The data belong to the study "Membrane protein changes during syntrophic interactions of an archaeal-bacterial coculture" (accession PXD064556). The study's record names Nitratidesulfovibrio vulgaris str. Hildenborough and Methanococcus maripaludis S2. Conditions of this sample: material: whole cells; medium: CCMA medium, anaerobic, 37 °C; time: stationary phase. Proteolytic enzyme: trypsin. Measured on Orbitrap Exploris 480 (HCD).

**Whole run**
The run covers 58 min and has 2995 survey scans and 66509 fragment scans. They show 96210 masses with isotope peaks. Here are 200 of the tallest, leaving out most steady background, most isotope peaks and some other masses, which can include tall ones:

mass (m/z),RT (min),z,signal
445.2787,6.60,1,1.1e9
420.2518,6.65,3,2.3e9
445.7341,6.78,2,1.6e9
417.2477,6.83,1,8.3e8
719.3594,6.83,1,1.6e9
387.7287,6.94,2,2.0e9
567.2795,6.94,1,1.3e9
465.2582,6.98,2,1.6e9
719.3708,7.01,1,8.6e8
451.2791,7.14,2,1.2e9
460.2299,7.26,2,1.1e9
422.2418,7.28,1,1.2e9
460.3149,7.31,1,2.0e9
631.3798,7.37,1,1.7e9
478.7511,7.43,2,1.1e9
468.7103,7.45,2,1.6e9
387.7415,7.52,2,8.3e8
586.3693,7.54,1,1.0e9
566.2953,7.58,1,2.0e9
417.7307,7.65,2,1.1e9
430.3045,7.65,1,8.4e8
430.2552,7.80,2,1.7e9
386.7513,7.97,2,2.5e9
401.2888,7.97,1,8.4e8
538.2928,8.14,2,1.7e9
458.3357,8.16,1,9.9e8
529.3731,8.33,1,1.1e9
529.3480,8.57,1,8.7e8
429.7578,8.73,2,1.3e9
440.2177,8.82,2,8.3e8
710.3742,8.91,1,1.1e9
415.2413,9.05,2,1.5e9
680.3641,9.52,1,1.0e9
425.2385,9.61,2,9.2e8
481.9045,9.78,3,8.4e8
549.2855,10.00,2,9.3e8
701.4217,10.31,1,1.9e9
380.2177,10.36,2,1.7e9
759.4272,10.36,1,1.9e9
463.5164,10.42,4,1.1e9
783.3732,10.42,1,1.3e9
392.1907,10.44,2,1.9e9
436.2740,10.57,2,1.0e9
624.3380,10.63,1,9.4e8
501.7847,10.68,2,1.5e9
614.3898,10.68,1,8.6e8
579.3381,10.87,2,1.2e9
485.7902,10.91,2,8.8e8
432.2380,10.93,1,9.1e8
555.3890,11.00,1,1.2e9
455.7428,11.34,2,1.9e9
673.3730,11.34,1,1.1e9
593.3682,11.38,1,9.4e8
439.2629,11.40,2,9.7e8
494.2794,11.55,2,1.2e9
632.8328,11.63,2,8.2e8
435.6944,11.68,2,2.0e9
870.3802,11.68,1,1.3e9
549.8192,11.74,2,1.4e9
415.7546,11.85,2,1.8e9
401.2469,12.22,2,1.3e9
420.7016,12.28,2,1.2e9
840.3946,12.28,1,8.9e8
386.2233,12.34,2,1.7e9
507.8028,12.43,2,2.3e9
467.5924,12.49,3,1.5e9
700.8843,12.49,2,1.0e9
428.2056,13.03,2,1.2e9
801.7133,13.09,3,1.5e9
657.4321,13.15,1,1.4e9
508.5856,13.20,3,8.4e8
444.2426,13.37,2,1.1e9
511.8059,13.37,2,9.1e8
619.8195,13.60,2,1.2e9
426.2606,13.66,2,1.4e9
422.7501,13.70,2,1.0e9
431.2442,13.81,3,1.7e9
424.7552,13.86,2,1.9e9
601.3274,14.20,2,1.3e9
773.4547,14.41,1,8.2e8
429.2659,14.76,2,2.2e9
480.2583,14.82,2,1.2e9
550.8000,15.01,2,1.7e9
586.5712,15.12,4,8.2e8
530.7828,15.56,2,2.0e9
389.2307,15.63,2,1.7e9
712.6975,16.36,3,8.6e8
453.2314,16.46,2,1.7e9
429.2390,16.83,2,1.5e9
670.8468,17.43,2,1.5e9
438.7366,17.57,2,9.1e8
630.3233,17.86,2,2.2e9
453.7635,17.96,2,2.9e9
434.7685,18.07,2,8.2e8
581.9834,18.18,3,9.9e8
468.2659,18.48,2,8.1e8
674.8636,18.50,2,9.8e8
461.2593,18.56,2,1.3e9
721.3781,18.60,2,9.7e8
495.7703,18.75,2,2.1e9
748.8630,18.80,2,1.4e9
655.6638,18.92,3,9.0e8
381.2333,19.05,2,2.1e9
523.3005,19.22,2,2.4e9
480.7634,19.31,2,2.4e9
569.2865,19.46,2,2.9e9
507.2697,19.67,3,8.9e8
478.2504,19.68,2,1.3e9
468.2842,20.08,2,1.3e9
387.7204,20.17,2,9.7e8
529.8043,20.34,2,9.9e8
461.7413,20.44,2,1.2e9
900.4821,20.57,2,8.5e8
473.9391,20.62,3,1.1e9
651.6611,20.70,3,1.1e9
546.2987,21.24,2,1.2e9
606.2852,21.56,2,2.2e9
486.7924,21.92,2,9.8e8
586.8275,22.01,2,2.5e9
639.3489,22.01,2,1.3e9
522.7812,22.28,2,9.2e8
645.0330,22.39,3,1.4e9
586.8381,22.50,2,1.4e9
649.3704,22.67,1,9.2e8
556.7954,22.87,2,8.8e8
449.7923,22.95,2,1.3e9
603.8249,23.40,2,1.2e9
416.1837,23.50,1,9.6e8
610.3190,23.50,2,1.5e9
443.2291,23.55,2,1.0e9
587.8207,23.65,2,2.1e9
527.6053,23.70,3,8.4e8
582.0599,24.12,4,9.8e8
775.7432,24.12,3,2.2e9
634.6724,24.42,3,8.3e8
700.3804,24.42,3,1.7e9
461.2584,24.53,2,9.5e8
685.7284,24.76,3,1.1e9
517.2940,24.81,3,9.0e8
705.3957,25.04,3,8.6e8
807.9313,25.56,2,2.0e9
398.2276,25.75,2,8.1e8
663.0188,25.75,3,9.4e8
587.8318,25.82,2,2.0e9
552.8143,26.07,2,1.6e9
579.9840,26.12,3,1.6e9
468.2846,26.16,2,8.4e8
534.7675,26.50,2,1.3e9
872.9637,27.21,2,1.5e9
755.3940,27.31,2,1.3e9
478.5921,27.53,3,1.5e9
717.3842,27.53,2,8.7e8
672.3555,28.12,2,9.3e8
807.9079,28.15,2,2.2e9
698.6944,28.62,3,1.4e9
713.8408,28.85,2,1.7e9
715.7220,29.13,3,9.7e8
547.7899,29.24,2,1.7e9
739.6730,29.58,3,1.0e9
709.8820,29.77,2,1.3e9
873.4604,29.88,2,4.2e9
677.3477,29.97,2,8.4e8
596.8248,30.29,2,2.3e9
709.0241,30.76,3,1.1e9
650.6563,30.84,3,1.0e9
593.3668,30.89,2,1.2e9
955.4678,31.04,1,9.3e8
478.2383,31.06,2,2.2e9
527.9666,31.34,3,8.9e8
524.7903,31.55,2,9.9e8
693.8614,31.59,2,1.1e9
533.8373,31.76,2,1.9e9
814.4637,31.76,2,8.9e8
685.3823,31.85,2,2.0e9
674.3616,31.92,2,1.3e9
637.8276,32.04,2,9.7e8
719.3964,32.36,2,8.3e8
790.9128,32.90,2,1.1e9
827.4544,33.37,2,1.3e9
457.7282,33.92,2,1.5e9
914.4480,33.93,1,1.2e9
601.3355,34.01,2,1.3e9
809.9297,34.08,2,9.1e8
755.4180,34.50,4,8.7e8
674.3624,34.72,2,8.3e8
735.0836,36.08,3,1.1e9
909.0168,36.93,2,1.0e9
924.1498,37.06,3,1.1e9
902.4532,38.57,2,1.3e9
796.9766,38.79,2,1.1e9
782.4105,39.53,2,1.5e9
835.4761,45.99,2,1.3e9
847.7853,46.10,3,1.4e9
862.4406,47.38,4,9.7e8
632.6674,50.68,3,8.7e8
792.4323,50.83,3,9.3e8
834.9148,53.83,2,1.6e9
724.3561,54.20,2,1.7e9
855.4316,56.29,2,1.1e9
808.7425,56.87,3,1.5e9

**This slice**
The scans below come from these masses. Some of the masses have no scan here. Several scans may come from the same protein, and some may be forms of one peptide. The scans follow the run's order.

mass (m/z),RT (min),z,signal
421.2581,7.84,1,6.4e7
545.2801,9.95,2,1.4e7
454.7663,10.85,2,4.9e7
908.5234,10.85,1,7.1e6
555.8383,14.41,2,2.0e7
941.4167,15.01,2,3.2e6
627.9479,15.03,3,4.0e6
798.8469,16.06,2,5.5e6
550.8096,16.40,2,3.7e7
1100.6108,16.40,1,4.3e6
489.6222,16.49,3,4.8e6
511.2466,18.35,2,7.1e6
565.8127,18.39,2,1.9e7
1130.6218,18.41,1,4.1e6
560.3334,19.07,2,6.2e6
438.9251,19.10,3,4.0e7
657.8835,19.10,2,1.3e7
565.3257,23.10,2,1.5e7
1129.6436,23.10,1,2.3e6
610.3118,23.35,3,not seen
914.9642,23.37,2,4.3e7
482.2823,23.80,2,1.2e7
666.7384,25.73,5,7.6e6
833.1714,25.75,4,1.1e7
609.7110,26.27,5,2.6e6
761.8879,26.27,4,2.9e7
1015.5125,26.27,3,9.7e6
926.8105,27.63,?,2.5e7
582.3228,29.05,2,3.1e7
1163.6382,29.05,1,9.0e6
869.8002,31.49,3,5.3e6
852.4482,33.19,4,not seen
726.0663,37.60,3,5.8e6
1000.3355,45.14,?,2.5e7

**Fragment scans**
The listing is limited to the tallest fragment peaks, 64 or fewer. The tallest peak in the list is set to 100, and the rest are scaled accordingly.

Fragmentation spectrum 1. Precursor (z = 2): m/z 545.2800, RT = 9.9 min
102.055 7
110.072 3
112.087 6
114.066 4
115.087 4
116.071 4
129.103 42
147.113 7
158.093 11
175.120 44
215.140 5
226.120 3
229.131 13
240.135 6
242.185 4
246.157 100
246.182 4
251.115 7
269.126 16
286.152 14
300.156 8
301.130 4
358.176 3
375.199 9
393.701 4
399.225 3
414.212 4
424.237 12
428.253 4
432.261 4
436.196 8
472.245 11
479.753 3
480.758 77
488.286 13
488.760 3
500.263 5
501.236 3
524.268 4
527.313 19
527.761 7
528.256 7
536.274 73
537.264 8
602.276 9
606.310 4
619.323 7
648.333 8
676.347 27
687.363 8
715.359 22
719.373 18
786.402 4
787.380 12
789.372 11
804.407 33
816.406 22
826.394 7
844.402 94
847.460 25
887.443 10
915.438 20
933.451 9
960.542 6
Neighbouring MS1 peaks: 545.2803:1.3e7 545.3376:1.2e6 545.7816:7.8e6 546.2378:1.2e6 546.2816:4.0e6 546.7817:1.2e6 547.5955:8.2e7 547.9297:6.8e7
Labelled peaks: 175.120 [y1]; 246.157 [y2]; 375.199 [y3]; 488.286 [y4]; 619.323 [y5]; 676.347 [y6]; 804.407 [y7]; 480.758 [y8²⁺]; 286.152 [b2]; 414.212 [b3]; 602.276 [b5]; 715.359 [b6]; 844.402 [b7]; 915.438 [b8]; 158.093 [y1-NH3]; 229.131 [y2-NH3]; 786.402 [y7-H2O]; 787.380 [y7-NH3]; 393.701 [y7-H2O²⁺]; 472.245 [y8-NH3²⁺]; 269.126 [b2-NH3]; 826.394 [b7-H2O]; 102.055 [a1]; 687.363 [a6]; 816.406 [a7]; 887.443 [a8]; 536.274 [precursor-H2O²⁺]; 112.087 [imm. R-NH3]
Proposed sequence: ERQGMLEAR
ID confidence: 0.99

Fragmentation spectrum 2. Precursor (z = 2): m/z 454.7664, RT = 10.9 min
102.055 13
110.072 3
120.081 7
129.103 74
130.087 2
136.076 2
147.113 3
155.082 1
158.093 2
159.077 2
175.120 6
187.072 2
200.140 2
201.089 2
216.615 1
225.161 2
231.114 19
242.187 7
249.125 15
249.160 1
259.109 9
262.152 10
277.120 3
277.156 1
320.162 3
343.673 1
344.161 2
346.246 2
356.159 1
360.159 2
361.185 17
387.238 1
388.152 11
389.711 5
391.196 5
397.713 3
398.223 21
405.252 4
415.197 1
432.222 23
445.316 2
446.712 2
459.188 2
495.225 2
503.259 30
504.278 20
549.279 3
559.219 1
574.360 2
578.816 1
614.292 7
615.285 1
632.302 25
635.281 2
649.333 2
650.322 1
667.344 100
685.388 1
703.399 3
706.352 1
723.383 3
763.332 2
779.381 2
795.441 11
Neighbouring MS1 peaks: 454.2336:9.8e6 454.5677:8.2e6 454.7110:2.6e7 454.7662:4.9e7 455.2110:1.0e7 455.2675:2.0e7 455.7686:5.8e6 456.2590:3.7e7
Labelled peaks: 175.120 [y1]; 262.152 [y2]; 391.196 [y3]; 504.278 [y4]; 667.344 [y5]; 795.441 [y6]; 398.223 [y6²⁺]; 242.187 [b2]; 405.252 [b3]; 158.093 [y1-NH3]; 649.333 [y5-H2O]; 650.322 [y5-NH3]; 389.711 [y6-NH3²⁺]; 225.161 [b2-NH3]; 387.238 [b3-H2O]; 102.055 [imm. E]; 136.076 [imm. Y]
Proposed sequence: IKYIESR
ID confidence: 0.99
Probably co-isolated: M(ox)GPEQVEEVAKK (3+), giving 147.113 [y1]; 346.246 [y3]; 445.316 [y4]; 559.219 [b5]; 574.360 [y5]; 703.399 [y6]

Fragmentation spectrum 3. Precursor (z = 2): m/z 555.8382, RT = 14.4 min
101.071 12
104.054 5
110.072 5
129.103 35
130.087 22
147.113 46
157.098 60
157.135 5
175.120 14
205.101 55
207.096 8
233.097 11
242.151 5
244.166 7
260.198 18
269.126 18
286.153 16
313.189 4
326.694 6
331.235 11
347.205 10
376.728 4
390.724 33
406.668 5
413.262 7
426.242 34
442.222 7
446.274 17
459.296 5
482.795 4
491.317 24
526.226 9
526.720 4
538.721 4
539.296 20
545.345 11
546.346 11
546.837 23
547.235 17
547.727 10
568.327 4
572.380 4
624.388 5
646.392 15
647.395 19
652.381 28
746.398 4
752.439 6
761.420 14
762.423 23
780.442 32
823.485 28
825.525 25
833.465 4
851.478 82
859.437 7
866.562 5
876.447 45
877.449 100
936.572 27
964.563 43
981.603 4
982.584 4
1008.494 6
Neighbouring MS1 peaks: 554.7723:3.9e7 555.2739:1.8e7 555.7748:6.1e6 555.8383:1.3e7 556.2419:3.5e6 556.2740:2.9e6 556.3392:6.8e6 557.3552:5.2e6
Labelled peaks: 147.113 [y1]; 260.198 [y2]; 331.235 [y3]; 459.296 [y4]; 572.380 [y5]; 825.525 [y8]; 413.262 [y8²⁺]; 491.317 [y9²⁺]; 286.153 [b2]; 539.296 [b5]; 652.381 [b6]; 326.694 [b6²⁺]; 780.442 [b7]; 390.724 [b7²⁺]; 851.478 [b8]; 426.242 [b8²⁺]; 964.563 [b9]; 129.103 [y1-H2O]; 130.087 [y1-NH3]; 269.126 [b2-NH3]; 762.423 [b7-H2O]; 833.465 [b8-H2O]; 624.388 [a6]; 823.485 [a8]; 936.572 [a9]; 546.837 [precursor-H2O²⁺]; 157.098 [int. GV]; 242.151 [int. IQ]; 313.189 [int. IQA]; 101.071 [imm. Q]
Proposed sequence: ERPGVIQAIK
ID confidence: 0.99
Probably co-isolated: TMDDTVVATR (2+), giving 175.120 [y1]; 233.097 [b2]; 347.205 [y3]; 446.274 [y4]; 545.345 [y5]; 646.392 [y6]; 761.420 [y7]; 876.447 [y8]

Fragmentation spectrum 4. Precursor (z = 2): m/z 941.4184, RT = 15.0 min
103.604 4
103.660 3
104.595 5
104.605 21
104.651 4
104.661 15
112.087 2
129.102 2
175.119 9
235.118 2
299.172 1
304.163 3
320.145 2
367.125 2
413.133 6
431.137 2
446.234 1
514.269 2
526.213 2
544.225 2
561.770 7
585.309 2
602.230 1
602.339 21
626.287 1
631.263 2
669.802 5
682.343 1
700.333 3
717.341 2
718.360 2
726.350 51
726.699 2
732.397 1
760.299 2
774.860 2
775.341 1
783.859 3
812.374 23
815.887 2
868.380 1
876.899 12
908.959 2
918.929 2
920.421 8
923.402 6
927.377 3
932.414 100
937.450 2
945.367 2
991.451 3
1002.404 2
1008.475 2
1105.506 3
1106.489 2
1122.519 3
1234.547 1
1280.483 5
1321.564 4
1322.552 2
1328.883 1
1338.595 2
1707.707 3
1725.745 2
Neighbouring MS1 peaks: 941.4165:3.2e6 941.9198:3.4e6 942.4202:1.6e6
Labelled peaks: 175.119 [y1]; 304.163 [y2]; 602.339 [y5]; 937.450 [y8]; 1008.475 [y9]; 1122.519 [y10]; 561.770 [y10²⁺]; 626.287 [y11²⁺]; 1338.595 [y12]; 669.802 [y12²⁺]; 726.350 [y13²⁺]; 783.859 [y14²⁺]; 812.374 [y15²⁺]; 876.899 [y16²⁺]; 431.137 [b4]; 544.225 [b5]; 631.263 [b6]; 760.299 [b7]; 945.367 [b9]; 1002.404 [b10]; 1280.483 [b12]; 1707.707 [b16]; 514.269 [y4-NH3]; 585.309 [y5-NH3]; 700.333 [y6-NH3]; 920.421 [y8-NH3]; 991.451 [y9-NH3]; 1105.506 [y10-NH3]; 1234.547 [y11-NH3]; 1321.564 [y12-NH3]; 717.341 [y13-H2O²⁺]; 774.860 [y14-H2O²⁺]; 775.341 [y14-NH3²⁺]; 868.380 [y16-NH3²⁺]; 413.133 [b4-H2O]; 526.213 [b5-H2O]; 927.377 [b9-H2O]; 932.414 [precursor-H2O²⁺]; 112.087 [imm. R-NH3]
Proposed sequence: EEGDLSENAGYDAARER
ID confidence: 0.99

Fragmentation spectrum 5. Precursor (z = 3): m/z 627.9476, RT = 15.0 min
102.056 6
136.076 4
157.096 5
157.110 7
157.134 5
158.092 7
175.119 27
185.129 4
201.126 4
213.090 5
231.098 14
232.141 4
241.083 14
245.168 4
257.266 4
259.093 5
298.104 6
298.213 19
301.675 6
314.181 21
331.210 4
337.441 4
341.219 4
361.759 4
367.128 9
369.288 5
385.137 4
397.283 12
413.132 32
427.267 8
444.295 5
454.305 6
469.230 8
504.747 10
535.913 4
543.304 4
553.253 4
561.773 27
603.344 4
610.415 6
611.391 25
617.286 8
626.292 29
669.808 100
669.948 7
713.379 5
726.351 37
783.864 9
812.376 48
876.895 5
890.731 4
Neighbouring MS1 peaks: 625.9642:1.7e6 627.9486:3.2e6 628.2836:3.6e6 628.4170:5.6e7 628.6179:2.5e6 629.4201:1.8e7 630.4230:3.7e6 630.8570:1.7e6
The same neutral mass as scan 4, in a different charge state and at about the same time. Shared peaks include that scan's y1, y10²⁺, y11²⁺, y12²⁺, y13²⁺, y14²⁺, y15²⁺ and y16²⁺.
Labelled peaks: 175.119 [y1]; 301.675 [y5²⁺]; 469.230 [y8²⁺]; 504.747 [y9²⁺]; 561.773 [y10²⁺]; 626.292 [y11²⁺]; 669.808 [y12²⁺]; 726.351 [y13²⁺]; 783.864 [y14²⁺]; 812.376 [y15²⁺]; 876.895 [y16²⁺]; 259.093 [b2]; 157.110 [y1-H2O]; 158.092 [y1-NH3]; 553.253 [y10-NH3²⁺]; 617.286 [y11-H2O²⁺]; 241.083 [b2-H2O]; 298.104 [b3-H2O]; 413.132 [b4-H2O]; 102.056 [a1]; 231.098 [a2]; 201.126 [int. LS]; 136.076 [imm. Y]
Proposed sequence: EEGDLSENAGYDAARER
ID confidence: 0.99

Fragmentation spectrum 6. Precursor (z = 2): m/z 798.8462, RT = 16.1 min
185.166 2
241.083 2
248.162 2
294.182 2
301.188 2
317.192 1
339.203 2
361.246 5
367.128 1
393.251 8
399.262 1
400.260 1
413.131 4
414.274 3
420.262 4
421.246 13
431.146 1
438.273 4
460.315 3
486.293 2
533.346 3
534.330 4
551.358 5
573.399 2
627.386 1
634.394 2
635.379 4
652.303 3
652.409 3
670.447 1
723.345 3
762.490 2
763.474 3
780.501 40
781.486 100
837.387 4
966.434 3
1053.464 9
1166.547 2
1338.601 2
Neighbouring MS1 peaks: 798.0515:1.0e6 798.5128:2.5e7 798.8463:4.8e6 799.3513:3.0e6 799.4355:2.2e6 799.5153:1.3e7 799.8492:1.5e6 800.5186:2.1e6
Compared with scan 4, the neutral mass is about 285.14 Da lighter. The peaks in common include scan 4's b4. Shifted by that mass: scan 4's y5 to 317.192 (y3 here), y8 to 652.303 (y6 here), y9 to 723.345 (y7 here), y10 to 837.387 (y8 here), y12 to 1053.464 (y10 here).
Labelled peaks: 317.192 [y3]; 652.303 [y6]; 723.345 [y7]; 837.387 [y8]; 966.434 [y9]; 1053.464 [y10]; 1166.547 [y11]; 1338.601 [y13]; 431.146 [b4]; 241.083 [b2-H2O]; 413.131 [b4-H2O]
Proposed sequence: EEGDLSENAGYDAAR
ID confidence: 0.90

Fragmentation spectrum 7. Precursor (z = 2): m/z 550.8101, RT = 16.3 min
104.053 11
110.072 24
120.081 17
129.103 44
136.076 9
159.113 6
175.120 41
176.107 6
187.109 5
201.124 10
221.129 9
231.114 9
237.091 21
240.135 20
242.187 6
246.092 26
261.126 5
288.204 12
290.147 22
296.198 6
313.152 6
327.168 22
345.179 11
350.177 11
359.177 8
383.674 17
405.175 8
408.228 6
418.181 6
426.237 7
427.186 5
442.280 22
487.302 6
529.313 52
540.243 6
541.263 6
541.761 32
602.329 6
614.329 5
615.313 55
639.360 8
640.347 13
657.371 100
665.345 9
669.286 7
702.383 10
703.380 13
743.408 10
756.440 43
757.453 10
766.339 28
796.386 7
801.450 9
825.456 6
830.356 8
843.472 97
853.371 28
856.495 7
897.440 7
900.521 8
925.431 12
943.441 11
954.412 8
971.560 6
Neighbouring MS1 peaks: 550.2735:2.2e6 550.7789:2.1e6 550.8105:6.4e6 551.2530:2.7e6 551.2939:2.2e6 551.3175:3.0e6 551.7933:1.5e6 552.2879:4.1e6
Labelled peaks: 175.120 [y1]; 442.280 [y4]; 529.313 [y5]; 657.371 [y6]; 756.440 [y7]; 843.472 [y8]; 345.179 [b4]; 639.360 [y6-H2O]; 640.347 [y6-NH3]; 825.456 [y8-H2O]; 240.135 [b3-H2O]; 327.168 [b4-H2O]; 426.237 [b5-H2O]; 159.113 [int. SV-CO]; 187.109 [int. SV]; 201.124 [int. SI]; 313.152 [int. QSP]
Proposed sequence: GSISVQSPVAR
ID confidence: 0.99
Probably co-isolated: RLYTMMER (2+), giving 665.345 [b5]; 796.386 [b6]; 830.356 [y6]; 925.431 [b7]; 943.441 [y7]

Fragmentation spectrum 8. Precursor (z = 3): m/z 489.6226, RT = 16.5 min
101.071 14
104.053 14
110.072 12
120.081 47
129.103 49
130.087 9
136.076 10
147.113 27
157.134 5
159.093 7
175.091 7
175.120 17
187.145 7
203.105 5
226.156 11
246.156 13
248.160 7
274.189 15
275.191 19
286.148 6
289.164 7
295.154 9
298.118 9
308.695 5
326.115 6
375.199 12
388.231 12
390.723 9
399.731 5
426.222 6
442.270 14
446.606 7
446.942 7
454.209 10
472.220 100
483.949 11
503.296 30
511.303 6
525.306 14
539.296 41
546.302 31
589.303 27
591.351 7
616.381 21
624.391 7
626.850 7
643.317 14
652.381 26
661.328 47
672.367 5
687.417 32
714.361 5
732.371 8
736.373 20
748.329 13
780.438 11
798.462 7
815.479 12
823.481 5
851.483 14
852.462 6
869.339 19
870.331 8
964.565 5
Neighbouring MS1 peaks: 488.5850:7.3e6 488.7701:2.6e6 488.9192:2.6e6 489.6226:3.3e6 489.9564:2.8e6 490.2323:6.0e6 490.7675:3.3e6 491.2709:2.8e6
Against scan 3, the neutral mass is about 356.18 Da heavier. Recurring here: scan 3's b2, b5, b6, b7, b7²⁺, b8 and b9. Shifted by that mass, divided by the ion's charge: scan 3's y1 to 503.296 (y4 here), y2 to 616.381 (y5 here), y3 to 687.417 (y6 here), y4 to 815.479 (y7 here), y8²⁺ to 591.351 (y11²⁺ here).
Labelled peaks: 175.120 [y1]; 246.156 [y2]; 375.199 [y3]; 503.296 [y4]; 616.381 [y5]; 308.695 [y5²⁺]; 687.417 [y6]; 815.479 [y7]; 591.351 [y11²⁺]; 446.606 [y12³⁺]; 286.148 [b2]; 539.296 [b5]; 652.381 [b6]; 780.438 [b7]; 390.723 [b7²⁺]; 851.483 [b8]; 964.565 [b9]; 798.462 [y7-NH3]; 399.731 [y7-NH3²⁺]; 511.303 [a5]; 823.481 [a8]; 483.949 [precursor-NH3³⁺]; 442.270 [int. AIKE]; 101.071 [imm. Q]; 446.942 [y12³⁺ M+1]
Proposed sequence: ERPGVIQAIKEAR
ID confidence: 0.98

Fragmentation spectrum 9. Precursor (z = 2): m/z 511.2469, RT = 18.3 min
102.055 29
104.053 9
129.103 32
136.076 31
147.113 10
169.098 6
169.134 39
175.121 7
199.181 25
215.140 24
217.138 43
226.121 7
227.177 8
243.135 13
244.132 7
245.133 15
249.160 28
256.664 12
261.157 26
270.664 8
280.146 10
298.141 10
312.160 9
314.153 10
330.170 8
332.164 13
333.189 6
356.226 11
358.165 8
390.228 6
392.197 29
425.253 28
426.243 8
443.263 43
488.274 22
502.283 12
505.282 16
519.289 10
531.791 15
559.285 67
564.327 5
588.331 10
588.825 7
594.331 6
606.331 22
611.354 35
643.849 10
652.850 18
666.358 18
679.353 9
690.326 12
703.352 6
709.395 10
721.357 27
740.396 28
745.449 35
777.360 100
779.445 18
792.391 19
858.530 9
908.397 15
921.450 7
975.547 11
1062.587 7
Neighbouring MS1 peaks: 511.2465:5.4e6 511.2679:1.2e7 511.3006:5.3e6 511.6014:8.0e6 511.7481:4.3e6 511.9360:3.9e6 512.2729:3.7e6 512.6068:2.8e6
Labelled peaks: 175.121 [y1]; 333.189 [y3]; 559.285 [y5]; 280.146 [y5²⁺]; 690.326 [y6]; 777.360 [y7]; 908.397 [y8]; 245.133 [b2]; 332.164 [b3]; 314.153 [b3-H2O]; 217.138 [a2]; 298.141 [int. PEA]; 102.055 [imm. E]; 104.053 [imm. M]
Proposed sequence: LMSMPEASR
ID confidence: 0.99
Probably co-isolated: KNLSPAEADTLMNK (3+), giving 147.113 [y1]; 261.157 [y2]; 392.197 [y3]; 443.263 [b4]; 505.282 [y4]; 606.331 [y5]; 611.354 [b6]; 721.357 [y6]; 740.396 [b7]; 792.391 [y7]

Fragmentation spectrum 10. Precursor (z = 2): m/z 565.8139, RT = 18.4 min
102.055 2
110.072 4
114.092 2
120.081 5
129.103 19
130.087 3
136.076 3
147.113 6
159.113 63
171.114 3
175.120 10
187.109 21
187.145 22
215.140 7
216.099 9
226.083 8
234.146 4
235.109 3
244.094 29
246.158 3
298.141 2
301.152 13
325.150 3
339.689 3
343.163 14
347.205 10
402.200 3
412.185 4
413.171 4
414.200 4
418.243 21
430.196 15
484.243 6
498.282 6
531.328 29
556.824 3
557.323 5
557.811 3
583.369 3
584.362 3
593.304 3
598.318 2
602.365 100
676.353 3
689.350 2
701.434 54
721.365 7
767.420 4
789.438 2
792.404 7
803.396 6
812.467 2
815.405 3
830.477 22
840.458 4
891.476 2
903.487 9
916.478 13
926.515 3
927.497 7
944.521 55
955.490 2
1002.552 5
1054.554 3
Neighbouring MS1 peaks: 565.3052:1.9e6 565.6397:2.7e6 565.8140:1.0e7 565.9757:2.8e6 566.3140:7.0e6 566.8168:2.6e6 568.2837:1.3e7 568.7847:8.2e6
Labelled peaks: 175.120 [y1]; 246.158 [y2]; 347.205 [y3]; 418.243 [y4]; 531.328 [y5]; 602.365 [y6]; 701.434 [y7]; 830.477 [y8]; 944.521 [y9]; 187.109 [b2]; 301.152 [b3]; 430.196 [b4]; 812.467 [y8-H2O]; 926.515 [y9-H2O]; 927.497 [y9-NH3]; 412.185 [b4-H2O]; 413.171 [b4-NH3]; 159.113 [a2]; 402.200 [a4]; 171.114 [int. VA]; 216.099 [int. NE-CO]; 226.083 [int. NE-H2O]; 244.094 [int. NE]; 325.150 [int. VNE-H2O]; 343.163 [int. VNE]; 414.200 [int. NEVA]; 102.055 [imm. E]
Proposed sequence: SVNEVALATAR
ID confidence: 0.99
Probably co-isolated: EHKPSLIVAGASAYPR (3+), giving 593.304 [y5]; 721.365 [y7]; 792.404 [y8]; 891.476 [y9]

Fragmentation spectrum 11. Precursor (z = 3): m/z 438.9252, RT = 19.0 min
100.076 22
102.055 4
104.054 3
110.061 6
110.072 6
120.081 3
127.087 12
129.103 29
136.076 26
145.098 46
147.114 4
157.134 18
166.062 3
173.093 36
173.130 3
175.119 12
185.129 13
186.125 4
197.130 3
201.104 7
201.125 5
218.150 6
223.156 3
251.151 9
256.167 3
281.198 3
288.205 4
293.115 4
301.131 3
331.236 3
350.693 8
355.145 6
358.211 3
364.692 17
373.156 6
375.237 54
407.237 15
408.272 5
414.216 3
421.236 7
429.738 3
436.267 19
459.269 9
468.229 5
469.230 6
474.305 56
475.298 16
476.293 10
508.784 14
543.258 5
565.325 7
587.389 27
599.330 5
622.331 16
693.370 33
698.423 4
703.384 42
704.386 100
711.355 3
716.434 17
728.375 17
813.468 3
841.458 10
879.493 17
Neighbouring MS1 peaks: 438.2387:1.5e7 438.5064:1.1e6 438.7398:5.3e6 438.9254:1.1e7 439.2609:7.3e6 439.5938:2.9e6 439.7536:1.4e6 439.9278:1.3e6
Labelled peaks: 175.119 [y1]; 288.205 [y2]; 375.237 [y3]; 474.305 [y4]; 587.389 [y5]; 716.434 [y6]; 879.493 [y7]; 508.784 [y8²⁺]; 565.325 [y9²⁺]; 186.125 [b2]; 436.267 [b4]; 599.330 [b5]; 728.375 [b6]; 364.692 [b6²⁺]; 841.458 [b7]; 421.236 [b7²⁺]; 358.211 [y3-NH3]; 698.423 [y6-H2O]; 281.198 [b3-H2O]; 711.355 [b6-NH3]; 408.272 [a4]; 813.468 [a7]; 414.216 [int. IHY]; 543.258 [int. IHYE]; 102.055 [imm. E]; 110.072 [imm. H]; 136.076 [imm. Y]
Proposed sequence: GKIHYEIVSIR
ID confidence: 0.99

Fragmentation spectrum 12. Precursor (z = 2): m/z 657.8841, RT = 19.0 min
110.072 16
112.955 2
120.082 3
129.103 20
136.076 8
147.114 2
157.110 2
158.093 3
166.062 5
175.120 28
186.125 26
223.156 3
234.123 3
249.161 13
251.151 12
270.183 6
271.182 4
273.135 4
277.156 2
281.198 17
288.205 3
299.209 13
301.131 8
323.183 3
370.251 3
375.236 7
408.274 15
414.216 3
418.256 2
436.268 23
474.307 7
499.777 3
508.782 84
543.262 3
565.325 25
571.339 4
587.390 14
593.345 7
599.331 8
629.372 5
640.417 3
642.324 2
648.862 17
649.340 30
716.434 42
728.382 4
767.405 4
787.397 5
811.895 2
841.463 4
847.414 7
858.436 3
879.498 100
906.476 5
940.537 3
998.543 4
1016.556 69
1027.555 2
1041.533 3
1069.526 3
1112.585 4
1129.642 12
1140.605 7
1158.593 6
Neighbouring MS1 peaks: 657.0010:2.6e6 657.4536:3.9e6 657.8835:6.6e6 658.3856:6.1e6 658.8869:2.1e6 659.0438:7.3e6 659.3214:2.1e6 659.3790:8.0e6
Same neutral mass as scan 11, at another charge and at about the same time. Recurring here: scan 11's y2, y3, y4, y5, y6, y7, y8²⁺ and y9²⁺.
Labelled peaks: 175.120 [y1]; 288.205 [y2]; 375.236 [y3]; 474.307 [y4]; 587.390 [y5]; 716.434 [y6]; 879.498 [y7]; 1016.556 [y8]; 508.782 [y8²⁺]; 1129.642 [y9]; 565.325 [y9²⁺]; 629.372 [y10²⁺]; 186.125 [b2]; 299.209 [b3]; 436.268 [b4]; 599.331 [b5]; 728.382 [b6]; 841.463 [b7]; 940.537 [b8]; 1027.555 [b9]; 157.110 [y1-H2O]; 158.093 [y1-NH3]; 998.543 [y8-H2O]; 499.777 [y8-H2O²⁺]; 281.198 [b3-H2O]; 418.256 [b4-H2O]; 408.274 [a4]; 571.339 [a5]; 223.156 [int. IH-CO]; 251.151 [int. IH]; 273.135 [int. HY-CO]; 301.131 [int. HY]; 414.216 [int. IHY]; 543.262 [int. IHYE]; 110.072 [imm. H]; 136.076 [imm. Y]
Proposed sequence: GKIHYEIVSIR
ID confidence: 0.99

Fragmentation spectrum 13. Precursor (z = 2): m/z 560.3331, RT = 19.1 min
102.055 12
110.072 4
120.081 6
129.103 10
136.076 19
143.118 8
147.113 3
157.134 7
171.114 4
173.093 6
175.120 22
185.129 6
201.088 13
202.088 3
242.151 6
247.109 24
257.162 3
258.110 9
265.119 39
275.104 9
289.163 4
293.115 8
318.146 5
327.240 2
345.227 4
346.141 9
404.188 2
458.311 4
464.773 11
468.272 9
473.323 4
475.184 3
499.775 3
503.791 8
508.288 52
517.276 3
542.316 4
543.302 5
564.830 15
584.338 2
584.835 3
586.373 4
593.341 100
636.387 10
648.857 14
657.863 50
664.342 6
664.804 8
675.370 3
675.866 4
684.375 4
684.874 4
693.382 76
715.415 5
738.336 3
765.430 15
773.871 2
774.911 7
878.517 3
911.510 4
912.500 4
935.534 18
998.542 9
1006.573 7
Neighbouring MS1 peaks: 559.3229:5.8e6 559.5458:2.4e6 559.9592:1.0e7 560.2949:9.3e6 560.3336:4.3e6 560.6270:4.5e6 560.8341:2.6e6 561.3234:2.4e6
Labelled peaks: 175.120 [y1]; 473.323 [y4]; 636.387 [y5]; 765.430 [y6]; 878.517 [y7]; 935.534 [y8]; 468.272 [y8²⁺]; 1006.573 [y9]; 503.791 [y9²⁺]; 185.129 [b2]; 242.151 [b3]; 157.134 [a2]; 102.055 [imm. E]; 136.076 [imm. Y]
Proposed sequence: LAGLEYAVKR
ID confidence: 0.99
Probably co-isolated: EYAEGISGREQLAVR (3+), giving 293.115 [b2]; 345.227 [y3]; 458.311 [y4]; 586.373 [y5]; 715.415 [y6]

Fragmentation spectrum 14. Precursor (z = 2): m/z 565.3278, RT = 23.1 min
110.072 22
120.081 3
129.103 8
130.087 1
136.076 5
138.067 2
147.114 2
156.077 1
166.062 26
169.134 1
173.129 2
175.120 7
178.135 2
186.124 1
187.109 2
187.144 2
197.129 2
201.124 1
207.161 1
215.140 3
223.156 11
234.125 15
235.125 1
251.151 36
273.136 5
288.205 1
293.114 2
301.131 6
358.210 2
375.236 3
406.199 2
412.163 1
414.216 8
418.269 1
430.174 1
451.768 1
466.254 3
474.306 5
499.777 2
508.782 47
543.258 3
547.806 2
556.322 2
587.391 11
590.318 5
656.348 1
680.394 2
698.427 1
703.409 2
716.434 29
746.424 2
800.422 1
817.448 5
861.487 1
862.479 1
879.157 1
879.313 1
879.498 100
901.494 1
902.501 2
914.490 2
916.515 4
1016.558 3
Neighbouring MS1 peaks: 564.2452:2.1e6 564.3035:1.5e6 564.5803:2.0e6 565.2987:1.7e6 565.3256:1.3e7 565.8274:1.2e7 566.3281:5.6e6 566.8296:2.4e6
Against scan 12, the neutral mass is about 185.11 Da lighter. Shared peaks include that scan's y2, y3, y4, y5, y6, y7, y8 and y8²⁺. Shifted by that mass: that scan's b4 to 251.151 (b2 here), b5 to 414.216 (b3 here), b6 to 543.258 (b4 here), b7 to 656.348 (b5 here).
Labelled peaks: 175.120 [y1]; 288.205 [y2]; 375.236 [y3]; 474.306 [y4]; 587.391 [y5]; 716.434 [y6]; 879.498 [y7]; 1016.558 [y8]; 508.782 [y8²⁺]; 251.151 [b2]; 414.216 [b3]; 543.258 [b4]; 656.348 [b5]; 358.210 [y3-NH3]; 698.427 [y6-H2O]; 861.487 [y7-H2O]; 862.479 [y7-NH3]; 499.777 [y8-H2O²⁺]; 223.156 [a2]; 556.322 [precursor-H2O²⁺]; 173.129 [int. SI-CO]; 187.109 [int. VS]; 201.124 [int. SI]; 273.136 [int. HY-CO]; 293.114 [int. YE]; 301.131 [int. HY]; 406.199 [int. YEI]; 412.163 [int. HYE-H2O]; 430.174 [int. HYE]; 110.072 [imm. H]; 136.076 [imm. Y]
Proposed sequence: IHYEIVSIR
ID confidence: 0.99

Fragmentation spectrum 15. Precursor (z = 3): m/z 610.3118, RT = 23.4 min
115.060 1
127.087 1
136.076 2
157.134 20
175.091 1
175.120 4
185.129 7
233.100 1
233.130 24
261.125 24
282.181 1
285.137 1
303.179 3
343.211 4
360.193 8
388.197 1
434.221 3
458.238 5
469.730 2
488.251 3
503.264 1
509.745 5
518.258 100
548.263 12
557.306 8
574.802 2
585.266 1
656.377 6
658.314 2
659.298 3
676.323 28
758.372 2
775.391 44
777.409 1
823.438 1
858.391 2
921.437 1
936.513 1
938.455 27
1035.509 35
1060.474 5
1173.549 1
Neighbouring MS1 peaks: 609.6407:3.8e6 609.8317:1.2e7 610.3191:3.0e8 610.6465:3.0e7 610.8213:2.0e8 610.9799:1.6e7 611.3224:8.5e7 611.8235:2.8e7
Labelled peaks: 175.120 [y1]; 343.211 [y3]; 458.238 [y4]; 557.306 [y5]; 656.377 [y6]; 1060.474 [b10]; 1173.549 [b11]; 175.091 [a2]
Proposed sequence: AMLGKEEGDEIVVDAPR
ID confidence: 0.90
Probably co-isolated: ALPYVQNMQR (2+), giving 185.129 [b2]; 282.181 [b3]; 303.179 [y2]; 434.221 [y3]; 548.263 [y4]; 676.323 [y5]; 775.391 [y6]; 938.455 [y7]; 1035.509 [y8]

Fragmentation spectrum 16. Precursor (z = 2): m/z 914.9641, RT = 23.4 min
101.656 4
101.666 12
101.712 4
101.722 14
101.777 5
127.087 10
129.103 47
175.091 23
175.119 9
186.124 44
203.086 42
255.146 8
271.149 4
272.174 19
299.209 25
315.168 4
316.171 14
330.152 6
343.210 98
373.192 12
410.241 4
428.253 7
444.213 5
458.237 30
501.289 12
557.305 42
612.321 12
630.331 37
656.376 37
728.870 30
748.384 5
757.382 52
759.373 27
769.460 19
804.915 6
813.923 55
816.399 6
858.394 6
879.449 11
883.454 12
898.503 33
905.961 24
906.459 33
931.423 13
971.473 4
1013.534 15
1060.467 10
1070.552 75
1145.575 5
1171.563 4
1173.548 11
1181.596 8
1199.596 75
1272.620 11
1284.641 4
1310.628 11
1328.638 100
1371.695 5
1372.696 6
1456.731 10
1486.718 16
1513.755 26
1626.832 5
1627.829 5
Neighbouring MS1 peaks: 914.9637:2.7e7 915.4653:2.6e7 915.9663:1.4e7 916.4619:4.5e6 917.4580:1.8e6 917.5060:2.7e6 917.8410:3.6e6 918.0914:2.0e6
The same neutral mass as scan 15, at another charge and at about the same time. Recurring here: scan 15's b10, b11, y1, y3, y4, y5 and y6.
Labelled peaks: 175.119 [y1]; 272.174 [y2]; 343.210 [y3]; 458.237 [y4]; 557.305 [y5]; 656.376 [y6]; 769.460 [y7]; 898.503 [y8]; 1013.534 [y9]; 1070.552 [y10]; 1199.596 [y11]; 1328.638 [y12]; 1456.731 [y13]; 728.870 [y13²⁺]; 1513.755 [y14]; 757.382 [y14²⁺]; 1626.832 [y15]; 813.923 [y15²⁺]; 879.449 [y16²⁺]; 203.086 [b2]; 316.171 [b3]; 373.192 [b4]; 501.289 [b5]; 630.331 [b6]; 759.373 [b7]; 816.399 [b8]; 931.423 [b9]; 1060.467 [b10]; 1173.548 [b11]; 1272.620 [b12]; 1371.695 [b13]; 1486.718 [b14]; 255.146 [y2-NH3]; 1310.628 [y12-H2O]; 804.915 [y15-H2O²⁺]; 612.321 [b6-H2O]; 175.091 [a2]; 905.961 [precursor-H2O²⁺]; 186.124 [int. GK]; 299.209 [int. LGK]; 315.168 [int. GKE]; 428.253 [int. LGKE]; 444.213 [int. GKEE]; 906.459 [precursor-H2O²⁺ M+1]; 1372.696 [b13 M+1]; 1627.829 [y15 M+1]
Proposed sequence: AMLGKEEGDEIVVDAPR
ID confidence: 0.99

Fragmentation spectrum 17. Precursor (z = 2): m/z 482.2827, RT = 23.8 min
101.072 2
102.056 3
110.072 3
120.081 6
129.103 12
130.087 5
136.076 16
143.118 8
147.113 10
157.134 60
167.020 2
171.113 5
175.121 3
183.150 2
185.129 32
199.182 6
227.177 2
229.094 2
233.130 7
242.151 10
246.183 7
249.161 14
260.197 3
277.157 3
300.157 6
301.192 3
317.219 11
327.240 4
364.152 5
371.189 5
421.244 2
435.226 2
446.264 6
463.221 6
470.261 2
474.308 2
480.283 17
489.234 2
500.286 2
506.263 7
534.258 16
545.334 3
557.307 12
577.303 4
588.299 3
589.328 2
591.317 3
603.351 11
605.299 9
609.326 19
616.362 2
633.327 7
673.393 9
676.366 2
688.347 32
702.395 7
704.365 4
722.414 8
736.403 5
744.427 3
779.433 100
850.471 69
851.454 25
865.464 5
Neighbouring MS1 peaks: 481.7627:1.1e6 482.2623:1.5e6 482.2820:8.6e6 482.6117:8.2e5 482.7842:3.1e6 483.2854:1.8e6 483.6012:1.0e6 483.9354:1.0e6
Against scan 13, the neutral mass is about 156.10 Da lighter. Recurring here: scan 13's b2 and b3. Shifted by that mass: that scan's y4 to 317.219 (y3 here), y5 to 480.283 (y4 here), y6 to 609.326 (y5 here), y7 to 722.414 (y6 here), y8 to 779.433 (y7 here).
Labelled peaks: 147.113 [y1]; 246.183 [y2]; 317.219 [y3]; 480.283 [y4]; 609.326 [y5]; 722.414 [y6]; 779.433 [y7]; 850.471 [y8]; 185.129 [b2]; 242.151 [b3]; 129.103 [y1-H2O]; 130.087 [y1-NH3]; 591.317 [y5-H2O]; 157.134 [a2]; 143.118 [int. GL-CO]; 171.113 [int. GL]; 300.157 [int. GLE]; 364.152 [int. EYA]; 463.221 [int. GLEY]; 102.056 [imm. E]; 136.076 [imm. Y]
Proposed sequence: LAGLEYAVK
ID confidence: 0.99

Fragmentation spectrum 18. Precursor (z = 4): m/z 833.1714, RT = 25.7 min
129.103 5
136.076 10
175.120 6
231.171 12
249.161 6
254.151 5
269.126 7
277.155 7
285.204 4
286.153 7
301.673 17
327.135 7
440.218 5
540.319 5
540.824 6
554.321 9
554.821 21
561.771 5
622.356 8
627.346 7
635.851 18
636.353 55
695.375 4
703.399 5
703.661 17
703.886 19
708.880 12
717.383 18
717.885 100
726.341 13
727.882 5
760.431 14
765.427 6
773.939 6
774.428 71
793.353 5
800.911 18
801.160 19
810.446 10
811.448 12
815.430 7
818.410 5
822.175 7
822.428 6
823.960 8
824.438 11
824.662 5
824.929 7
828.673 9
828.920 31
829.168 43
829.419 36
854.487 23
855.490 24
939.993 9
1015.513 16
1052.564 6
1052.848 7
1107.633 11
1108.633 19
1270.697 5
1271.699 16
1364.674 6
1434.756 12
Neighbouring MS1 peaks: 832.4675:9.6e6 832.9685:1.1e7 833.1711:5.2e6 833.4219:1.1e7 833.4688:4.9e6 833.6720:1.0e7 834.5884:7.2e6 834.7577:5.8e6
Against scan 5, the neutral mass is about 1447.84 Da heavier. The peaks in common include scan 5's y1, y5²⁺ and y10²⁺.
Labelled peaks: 175.120 [y1]; 301.673 [y5²⁺]; 561.771 [y10²⁺]; 703.661 [y19³⁺]; 1015.513 [y28³⁺]; 800.911 [y29⁴⁺]; 286.153 [b2]; 939.993 [b17²⁺]; 1364.674 [b25²⁺]; 269.126 [b2-NH3]; 828.673 [precursor-H2O⁴⁺]; 828.920 [precursor-NH3⁴⁺]; 136.076 [imm. Y]; 801.160 [y29⁴⁺ M+1]; 829.168 [precursor-NH3⁴⁺ M+1]; 829.419 [precursor-NH3⁴⁺ M+2]
Proposed sequence: ERPGVIQAIKEAREEGDLSENAGYDAARER
ID confidence: 0.60
Probably co-isolated: RKPSVGTQPGVYYIV (2+), giving 231.171 [y2]; 285.204 [b2]; 810.446 [y7]; 854.487 [b8]; 1107.633 [b11]; 1270.697 [b12]

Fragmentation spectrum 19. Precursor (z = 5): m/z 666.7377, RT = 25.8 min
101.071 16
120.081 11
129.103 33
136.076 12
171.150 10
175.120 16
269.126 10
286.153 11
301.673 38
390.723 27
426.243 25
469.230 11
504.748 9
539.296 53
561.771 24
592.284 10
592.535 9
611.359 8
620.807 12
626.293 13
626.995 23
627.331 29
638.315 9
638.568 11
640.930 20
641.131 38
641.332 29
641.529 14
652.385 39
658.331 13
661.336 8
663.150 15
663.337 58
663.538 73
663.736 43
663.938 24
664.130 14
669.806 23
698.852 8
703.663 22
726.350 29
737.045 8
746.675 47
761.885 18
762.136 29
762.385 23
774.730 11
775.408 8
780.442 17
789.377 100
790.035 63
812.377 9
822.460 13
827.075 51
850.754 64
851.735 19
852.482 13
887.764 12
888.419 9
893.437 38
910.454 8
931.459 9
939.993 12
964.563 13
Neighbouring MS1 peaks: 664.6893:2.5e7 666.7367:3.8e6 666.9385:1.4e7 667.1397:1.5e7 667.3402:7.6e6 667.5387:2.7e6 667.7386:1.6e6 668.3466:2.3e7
Relative to scan 4, this peptide measures about 1447.83 Da heavier. The peaks in common include that scan's y1, y10²⁺, y11²⁺, y12²⁺, y13²⁺ and y15²⁺.
Labelled peaks: 175.120 [y1]; 301.673 [y5²⁺]; 469.230 [y8²⁺]; 504.748 [y9²⁺]; 561.771 [y10²⁺]; 626.293 [y11²⁺]; 669.806 [y12²⁺]; 726.350 [y13²⁺]; 812.377 [y15²⁺]; 703.663 [y19³⁺]; 746.675 [y20³⁺]; 789.377 [y21³⁺]; 827.075 [y22³⁺]; 850.754 [y23³⁺]; 893.437 [y24³⁺]; 640.930 [y29⁵⁺]; 286.153 [b2]; 539.296 [b5]; 652.385 [b6]; 780.442 [b7]; 390.723 [b7²⁺]; 426.243 [b8²⁺]; 964.563 [b9]; 611.359 [b11²⁺]; 939.993 [b17²⁺]; 626.995 [b17³⁺]; 774.730 [b21³⁺]; 269.126 [b2-NH3]; 663.337 [precursor-NH3⁵⁺]; 101.071 [imm. Q]; 136.076 [imm. Y]; 627.331 [b17³⁺ M+1]; 641.131 [y29⁵⁺ M+1]; 641.332 [y29⁵⁺ M+2]; 641.529 [y29⁵⁺ M+3]; 663.538 [precursor-NH3⁵⁺ M+1]; 663.736 [precursor-NH3⁵⁺ M+2]; 663.938 [precursor-NH3⁵⁺ M+3]
Proposed sequence: ERPGVIQAIKEAREEGDLSENAGYDAARER
ID confidence: 0.99

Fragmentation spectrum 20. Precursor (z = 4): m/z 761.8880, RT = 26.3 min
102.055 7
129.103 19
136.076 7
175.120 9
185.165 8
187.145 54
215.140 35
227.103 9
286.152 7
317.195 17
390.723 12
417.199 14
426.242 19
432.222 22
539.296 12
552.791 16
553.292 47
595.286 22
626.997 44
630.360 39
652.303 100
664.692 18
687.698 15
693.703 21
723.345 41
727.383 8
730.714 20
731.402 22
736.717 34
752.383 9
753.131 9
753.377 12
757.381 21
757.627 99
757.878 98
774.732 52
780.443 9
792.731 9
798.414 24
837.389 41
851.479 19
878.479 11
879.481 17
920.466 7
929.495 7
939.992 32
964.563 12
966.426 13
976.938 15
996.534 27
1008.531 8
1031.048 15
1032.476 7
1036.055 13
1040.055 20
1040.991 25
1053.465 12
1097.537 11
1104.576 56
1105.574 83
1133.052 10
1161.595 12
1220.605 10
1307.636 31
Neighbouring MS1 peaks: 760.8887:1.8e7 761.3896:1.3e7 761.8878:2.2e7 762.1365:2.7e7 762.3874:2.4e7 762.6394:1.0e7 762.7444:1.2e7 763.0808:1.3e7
Against scan 19, this peptide measures about 285.13 Da lighter. Recurring here: that scan's b7, b7²⁺, b8²⁺, b9, b17²⁺, b17³⁺, b21³⁺ and y1.
Labelled peaks: 175.120 [y1]; 317.195 [y3]; 432.222 [y4]; 595.286 [y5]; 652.303 [y6]; 723.345 [y7]; 837.389 [y8]; 966.426 [y9]; 1053.465 [y10]; 976.938 [y18²⁺]; 1040.991 [y19²⁺]; 1097.537 [y20²⁺]; 1133.052 [y21²⁺]; 920.466 [y26³⁺]; 286.152 [b2]; 539.296 [b5]; 780.443 [b7]; 390.723 [b7²⁺]; 851.479 [b8]; 426.242 [b8²⁺]; 964.563 [b9]; 939.992 [b17²⁺]; 626.997 [b17³⁺]; 996.534 [b18²⁺]; 664.692 [b18³⁺]; 1040.055 [b19²⁺]; 693.703 [b19³⁺]; 1104.576 [b20²⁺]; 736.717 [b20³⁺]; 1161.595 [b21²⁺]; 774.732 [b21³⁺]; 798.414 [b22³⁺]; 1032.476 [y19-NH3²⁺]; 1031.048 [b19-H2O²⁺]; 102.055 [a1]; 757.381 [precursor-H2O⁴⁺]; 757.627 [precursor-NH3⁴⁺]; 136.076 [imm. Y]; 757.878 [precursor-NH3⁴⁺ M+1]
Proposed sequence: ERPGVIQAIKEAREEGDLSENAGYDAAR
ID confidence: 0.98

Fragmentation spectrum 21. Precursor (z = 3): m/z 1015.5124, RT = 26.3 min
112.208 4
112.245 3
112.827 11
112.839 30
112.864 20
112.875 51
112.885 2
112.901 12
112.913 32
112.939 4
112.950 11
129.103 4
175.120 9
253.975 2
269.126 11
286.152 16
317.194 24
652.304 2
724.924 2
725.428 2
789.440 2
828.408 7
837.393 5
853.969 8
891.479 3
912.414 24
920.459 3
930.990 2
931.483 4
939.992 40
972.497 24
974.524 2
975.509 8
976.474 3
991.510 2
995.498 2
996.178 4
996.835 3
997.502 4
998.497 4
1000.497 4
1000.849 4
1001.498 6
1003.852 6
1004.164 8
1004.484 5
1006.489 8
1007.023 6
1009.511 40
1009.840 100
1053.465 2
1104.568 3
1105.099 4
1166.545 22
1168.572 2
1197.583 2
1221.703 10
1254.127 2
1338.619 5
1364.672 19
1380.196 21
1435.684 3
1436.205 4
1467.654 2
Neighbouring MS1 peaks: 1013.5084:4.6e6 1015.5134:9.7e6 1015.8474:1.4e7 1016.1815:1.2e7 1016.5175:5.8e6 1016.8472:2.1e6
Same neutral mass as scan 20, at another charge and at about the same time. Shared peaks include that scan's b17²⁺, b20²⁺, y1, y3, y6, y8, y10 and y26³⁺.
Labelled peaks: 175.120 [y1]; 317.194 [y3]; 652.304 [y6]; 837.393 [y8]; 1053.465 [y10]; 1166.545 [y11]; 1338.619 [y13]; 1467.654 [y14]; 912.414 [y17²⁺]; 1380.196 [y26²⁺]; 920.459 [y26³⁺]; 972.497 [y27³⁺]; 286.152 [b2]; 1221.703 [b11]; 724.924 [b13²⁺]; 789.440 [b14²⁺]; 853.969 [b15²⁺]; 939.992 [b17²⁺]; 1104.568 [b20²⁺]; 1364.672 [b25²⁺]; 1435.684 [b27²⁺]; 269.126 [b2-NH3]; 930.990 [b17-H2O²⁺]; 931.483 [b17-NH3²⁺]; 1009.511 [precursor-H2O³⁺]; 1009.840 [precursor-NH3³⁺]; 725.428 [b13²⁺ M+1]
Proposed sequence: ERPGVIQAIKEAREEGDLSENAGYDAAR
ID confidence: 0.90

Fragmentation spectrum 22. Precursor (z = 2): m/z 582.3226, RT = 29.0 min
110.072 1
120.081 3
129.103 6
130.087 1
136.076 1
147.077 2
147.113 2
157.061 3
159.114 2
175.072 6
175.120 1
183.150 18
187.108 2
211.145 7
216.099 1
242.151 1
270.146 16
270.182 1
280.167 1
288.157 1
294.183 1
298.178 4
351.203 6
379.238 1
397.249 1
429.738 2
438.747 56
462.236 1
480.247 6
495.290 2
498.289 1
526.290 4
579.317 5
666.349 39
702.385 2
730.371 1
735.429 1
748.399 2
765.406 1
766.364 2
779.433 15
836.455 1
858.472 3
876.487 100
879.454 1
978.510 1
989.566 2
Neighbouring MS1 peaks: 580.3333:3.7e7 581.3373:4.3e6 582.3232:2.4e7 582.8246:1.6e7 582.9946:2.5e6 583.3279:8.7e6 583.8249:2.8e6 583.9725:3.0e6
Labelled peaks: 147.113 [y1]; 294.183 [y2]; 351.203 [y3]; 480.247 [y4]; 579.317 [y5]; 666.349 [y6]; 779.433 [y7]; 876.487 [y8]; 438.747 [y8²⁺]; 989.566 [y9]; 495.290 [y9²⁺]; 175.072 [b2]; 288.157 [b3]; 498.289 [b5]; 129.103 [y1-H2O]; 130.087 [y1-NH3]; 462.236 [y4-H2O]; 858.472 [y8-H2O]; 429.738 [y8-H2O²⁺]; 157.061 [b2-H2O]; 270.146 [b3-H2O]; 147.077 [a2]; 159.114 [int. SV-CO]; 183.150 [int. IP-CO]; 187.108 [int. SV]; 211.145 [int. IP]; 280.167 [int. SIP-H2O]; 298.178 [int. SIP]; 397.249 [int. PISV]; 526.290 [int. PISVE]; 120.081 [imm. F]
Proposed sequence: SSIPISVEGFK
ID confidence: 0.99

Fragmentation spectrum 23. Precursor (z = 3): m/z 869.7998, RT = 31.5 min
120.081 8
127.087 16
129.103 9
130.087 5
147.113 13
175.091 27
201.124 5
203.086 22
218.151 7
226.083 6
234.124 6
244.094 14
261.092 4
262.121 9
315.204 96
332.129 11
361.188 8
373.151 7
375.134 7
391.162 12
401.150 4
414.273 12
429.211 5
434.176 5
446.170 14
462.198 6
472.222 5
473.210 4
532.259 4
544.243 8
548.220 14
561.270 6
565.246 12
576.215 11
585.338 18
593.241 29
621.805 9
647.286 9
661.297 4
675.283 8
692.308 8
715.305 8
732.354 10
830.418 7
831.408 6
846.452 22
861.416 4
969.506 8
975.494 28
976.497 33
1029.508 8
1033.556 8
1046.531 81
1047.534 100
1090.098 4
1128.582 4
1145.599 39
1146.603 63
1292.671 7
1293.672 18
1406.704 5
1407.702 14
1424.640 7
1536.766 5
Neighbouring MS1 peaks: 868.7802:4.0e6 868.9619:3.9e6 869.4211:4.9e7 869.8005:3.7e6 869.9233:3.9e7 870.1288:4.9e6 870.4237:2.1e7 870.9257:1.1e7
Labelled peaks: 621.805 [y12²⁺]; 969.506 [y18²⁺]; 1033.556 [y19²⁺]; 1090.098 [y20²⁺]; 585.338 [b10²⁺]; 201.124 [a2]
Proposed sequence: DIEALKELTRPVPPGADSLDEVSR
ID confidence: 0.60
Probably co-isolated: AMENFVAENFGNVPAK (2+), giving 147.113 [y1]; 203.086 [b2]; 218.151 [y2]; 315.204 [y3]; 332.129 [b3]; 414.273 [y4]; 593.241 [b5]; 692.308 [b6]; 846.452 [y8]; 975.494 [y9]; 1046.531 [y10]; 1145.599 [y11]; 1292.671 [y12]

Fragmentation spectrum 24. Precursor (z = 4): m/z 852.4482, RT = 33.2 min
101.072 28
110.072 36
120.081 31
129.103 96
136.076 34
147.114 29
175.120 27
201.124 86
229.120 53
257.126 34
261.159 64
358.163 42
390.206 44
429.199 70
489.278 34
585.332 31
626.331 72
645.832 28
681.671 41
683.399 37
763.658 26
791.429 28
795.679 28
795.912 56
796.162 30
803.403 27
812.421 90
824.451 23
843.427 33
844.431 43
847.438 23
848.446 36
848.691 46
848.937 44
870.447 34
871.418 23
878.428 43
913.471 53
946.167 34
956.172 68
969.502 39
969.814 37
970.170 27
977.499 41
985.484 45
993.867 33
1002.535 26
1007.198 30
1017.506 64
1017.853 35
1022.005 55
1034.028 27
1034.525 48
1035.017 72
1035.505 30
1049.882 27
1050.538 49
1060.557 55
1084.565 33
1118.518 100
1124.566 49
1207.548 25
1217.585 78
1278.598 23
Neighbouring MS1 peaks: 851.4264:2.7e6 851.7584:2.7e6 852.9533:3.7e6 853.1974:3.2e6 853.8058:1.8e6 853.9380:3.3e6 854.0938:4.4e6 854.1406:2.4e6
Labelled peaks: 147.114 [y1]; 261.159 [y2]; 229.120 [b2]; 358.163 [b3]; 429.199 [b4]; 585.332 [b10²⁺]; 683.399 [b12²⁺]; 129.103 [y1-H2O]; 201.124 [a2]
Proposed sequence: DIEALKELTRPVPP(ox)GADSLDEVSRMDAIQ(-nh3)NK
ID confidence: 0.20
Alternative assignments: DIEALKELTRPVPPGADSLDEVSRM(ox)DAIQ(-nh3)NK (0.10)

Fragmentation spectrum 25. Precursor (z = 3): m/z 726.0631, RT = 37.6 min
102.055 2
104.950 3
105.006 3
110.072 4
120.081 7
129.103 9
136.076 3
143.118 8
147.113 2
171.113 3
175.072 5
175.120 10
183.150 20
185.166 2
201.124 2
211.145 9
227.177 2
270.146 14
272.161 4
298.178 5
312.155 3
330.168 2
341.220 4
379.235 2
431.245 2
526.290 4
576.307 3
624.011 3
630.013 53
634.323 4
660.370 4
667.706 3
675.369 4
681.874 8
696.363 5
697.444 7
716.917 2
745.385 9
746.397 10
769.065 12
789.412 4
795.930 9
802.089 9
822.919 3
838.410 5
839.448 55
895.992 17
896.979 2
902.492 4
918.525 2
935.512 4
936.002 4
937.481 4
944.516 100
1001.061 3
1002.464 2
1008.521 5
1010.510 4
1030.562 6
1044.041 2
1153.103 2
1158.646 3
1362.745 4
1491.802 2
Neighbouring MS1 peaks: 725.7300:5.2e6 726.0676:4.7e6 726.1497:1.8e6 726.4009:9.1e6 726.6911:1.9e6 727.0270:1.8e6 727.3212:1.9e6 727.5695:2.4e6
Labelled peaks: 175.120 [y1]; 660.370 [y5]; 789.412 [y6]; 902.492 [y7]; 1030.562 [y8]; 1158.646 [y9]; 1362.745 [y11]; 681.874 [y11²⁺]; 1491.802 [y12]; 746.397 [y12²⁺]; 795.930 [y13²⁺]; 839.448 [y14²⁺]; 895.992 [y15²⁺]; 944.516 [y16²⁺]; 630.013 [y16³⁺]; 1001.061 [y17²⁺]; 667.706 [y17³⁺]; 175.072 [b2]; 935.512 [y16-H2O²⁺]; 936.002 [y16-NH3²⁺]; 270.146 [b3-H2O]; 183.150 [int. IP-CO]; 201.124 [int. SI]; 211.145 [int. IP]; 298.178 [int. SIP]; 526.290 [int. PISVE]; 102.055 [imm. E]; 120.081 [imm. F]
Proposed sequence: SSIPISVEGFKQLEKELDR at M+1
ID confidence: 0.99

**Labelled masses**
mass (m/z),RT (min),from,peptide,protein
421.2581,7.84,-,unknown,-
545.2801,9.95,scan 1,ERQGMLEAR,greA
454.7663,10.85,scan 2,IKYIESR,greA
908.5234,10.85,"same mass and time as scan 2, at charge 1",IKYIESR,greA
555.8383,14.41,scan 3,ERPGVIQAIK,greA
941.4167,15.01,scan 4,EEGDLSENAGYDAARER,greA
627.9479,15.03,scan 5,EEGDLSENAGYDAARER,greA
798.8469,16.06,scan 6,EEGDLSENAGYDAAR,greA
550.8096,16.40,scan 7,GSISVQSPVAR,greA
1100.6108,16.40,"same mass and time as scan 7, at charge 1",GSISVQSPVAR,greA
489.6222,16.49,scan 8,ERPGVIQAIKEAR,greA
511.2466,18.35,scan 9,LMSMPEASR,Prokaryotic dksA/traR C4-type zinc finger family protein (Q72FC1)
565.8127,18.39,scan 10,SVNEVALATAR,Prokaryotic dksA/traR C4-type zinc finger family protein (Q72FC1)
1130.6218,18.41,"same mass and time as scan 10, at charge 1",SVNEVALATAR,Prokaryotic dksA/traR C4-type zinc finger family protein (Q72FC1)
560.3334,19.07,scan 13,LAGLEYAVKR,Prokaryotic dksA/traR C4-type zinc finger family protein (Q72FC1)
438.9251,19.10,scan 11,GKIHYEIVSIR,greA
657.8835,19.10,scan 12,GKIHYEIVSIR,greA
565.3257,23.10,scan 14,IHYEIVSIR,greA
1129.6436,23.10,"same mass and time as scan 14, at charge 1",IHYEIVSIR,greA
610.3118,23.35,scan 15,AMLGKEEGDEIVVDAPR,greA
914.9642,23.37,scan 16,AMLGKEEGDEIVVDAPR,greA
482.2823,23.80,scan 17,LAGLEYAVK,Prokaryotic dksA/traR C4-type zinc finger family protein (Q72FC1)
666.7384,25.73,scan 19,ERPGVIQAIKEAREEGDLSENAGYDAARER,greA
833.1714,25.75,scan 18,ERPGVIQAIKEAREEGDLSENAGYDAARER (uncertain),"greA, if the peptide is right"
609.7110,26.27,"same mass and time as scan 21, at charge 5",ERPGVIQAIKEAREEGDLSENAGYDAAR,greA
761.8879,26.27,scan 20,ERPGVIQAIKEAREEGDLSENAGYDAAR,greA
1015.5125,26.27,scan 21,ERPGVIQAIKEAREEGDLSENAGYDAAR,greA
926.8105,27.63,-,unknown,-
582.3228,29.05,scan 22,SSIPISVEGFK,greA
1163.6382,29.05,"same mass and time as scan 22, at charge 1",SSIPISVEGFK,greA
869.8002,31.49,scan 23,DIEALKELTRPVPPGADSLDEVSR (uncertain),"Prokaryotic dksA/traR C4-type zinc finger family protein (Q72FC1), if the peptide is right"
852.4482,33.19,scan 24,DIEALKELTRPVPP(ox)GADSLDEVSRMDAIQ(-nh3)NK (only a guess),"Prokaryotic dksA/traR C4-type zinc finger family protein (Q72FC1), if the peptide is right"
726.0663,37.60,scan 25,SSIPISVEGFKQLEKELDR at M+1,greA
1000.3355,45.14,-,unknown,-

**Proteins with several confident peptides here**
- Scans 1, 2, 3, 4, 5, 6, 7, 8, 11, 12, 14, 15, 16, 19, 20, 21, 22 and 25: 14 peptides of Transcription elongation factor GreA (greA, Q725M4, Nitratidesulfovibrio vulgaris). These scans cover residues 2-20, 24-67 and 116-154 of its 163 residues. Scan 18 may belong here too.
- Scans 9, 10, 13 and 17: 4 peptides of Prokaryotic dksA/traR C4-type zinc finger family protein (DVU_0293, Q72FC1, Nitratidesulfovibrio vulgaris). These scans cover residues 54-64, 67-76 and 99-107 of its 113 residues. Scans 23 and 24 may belong here too.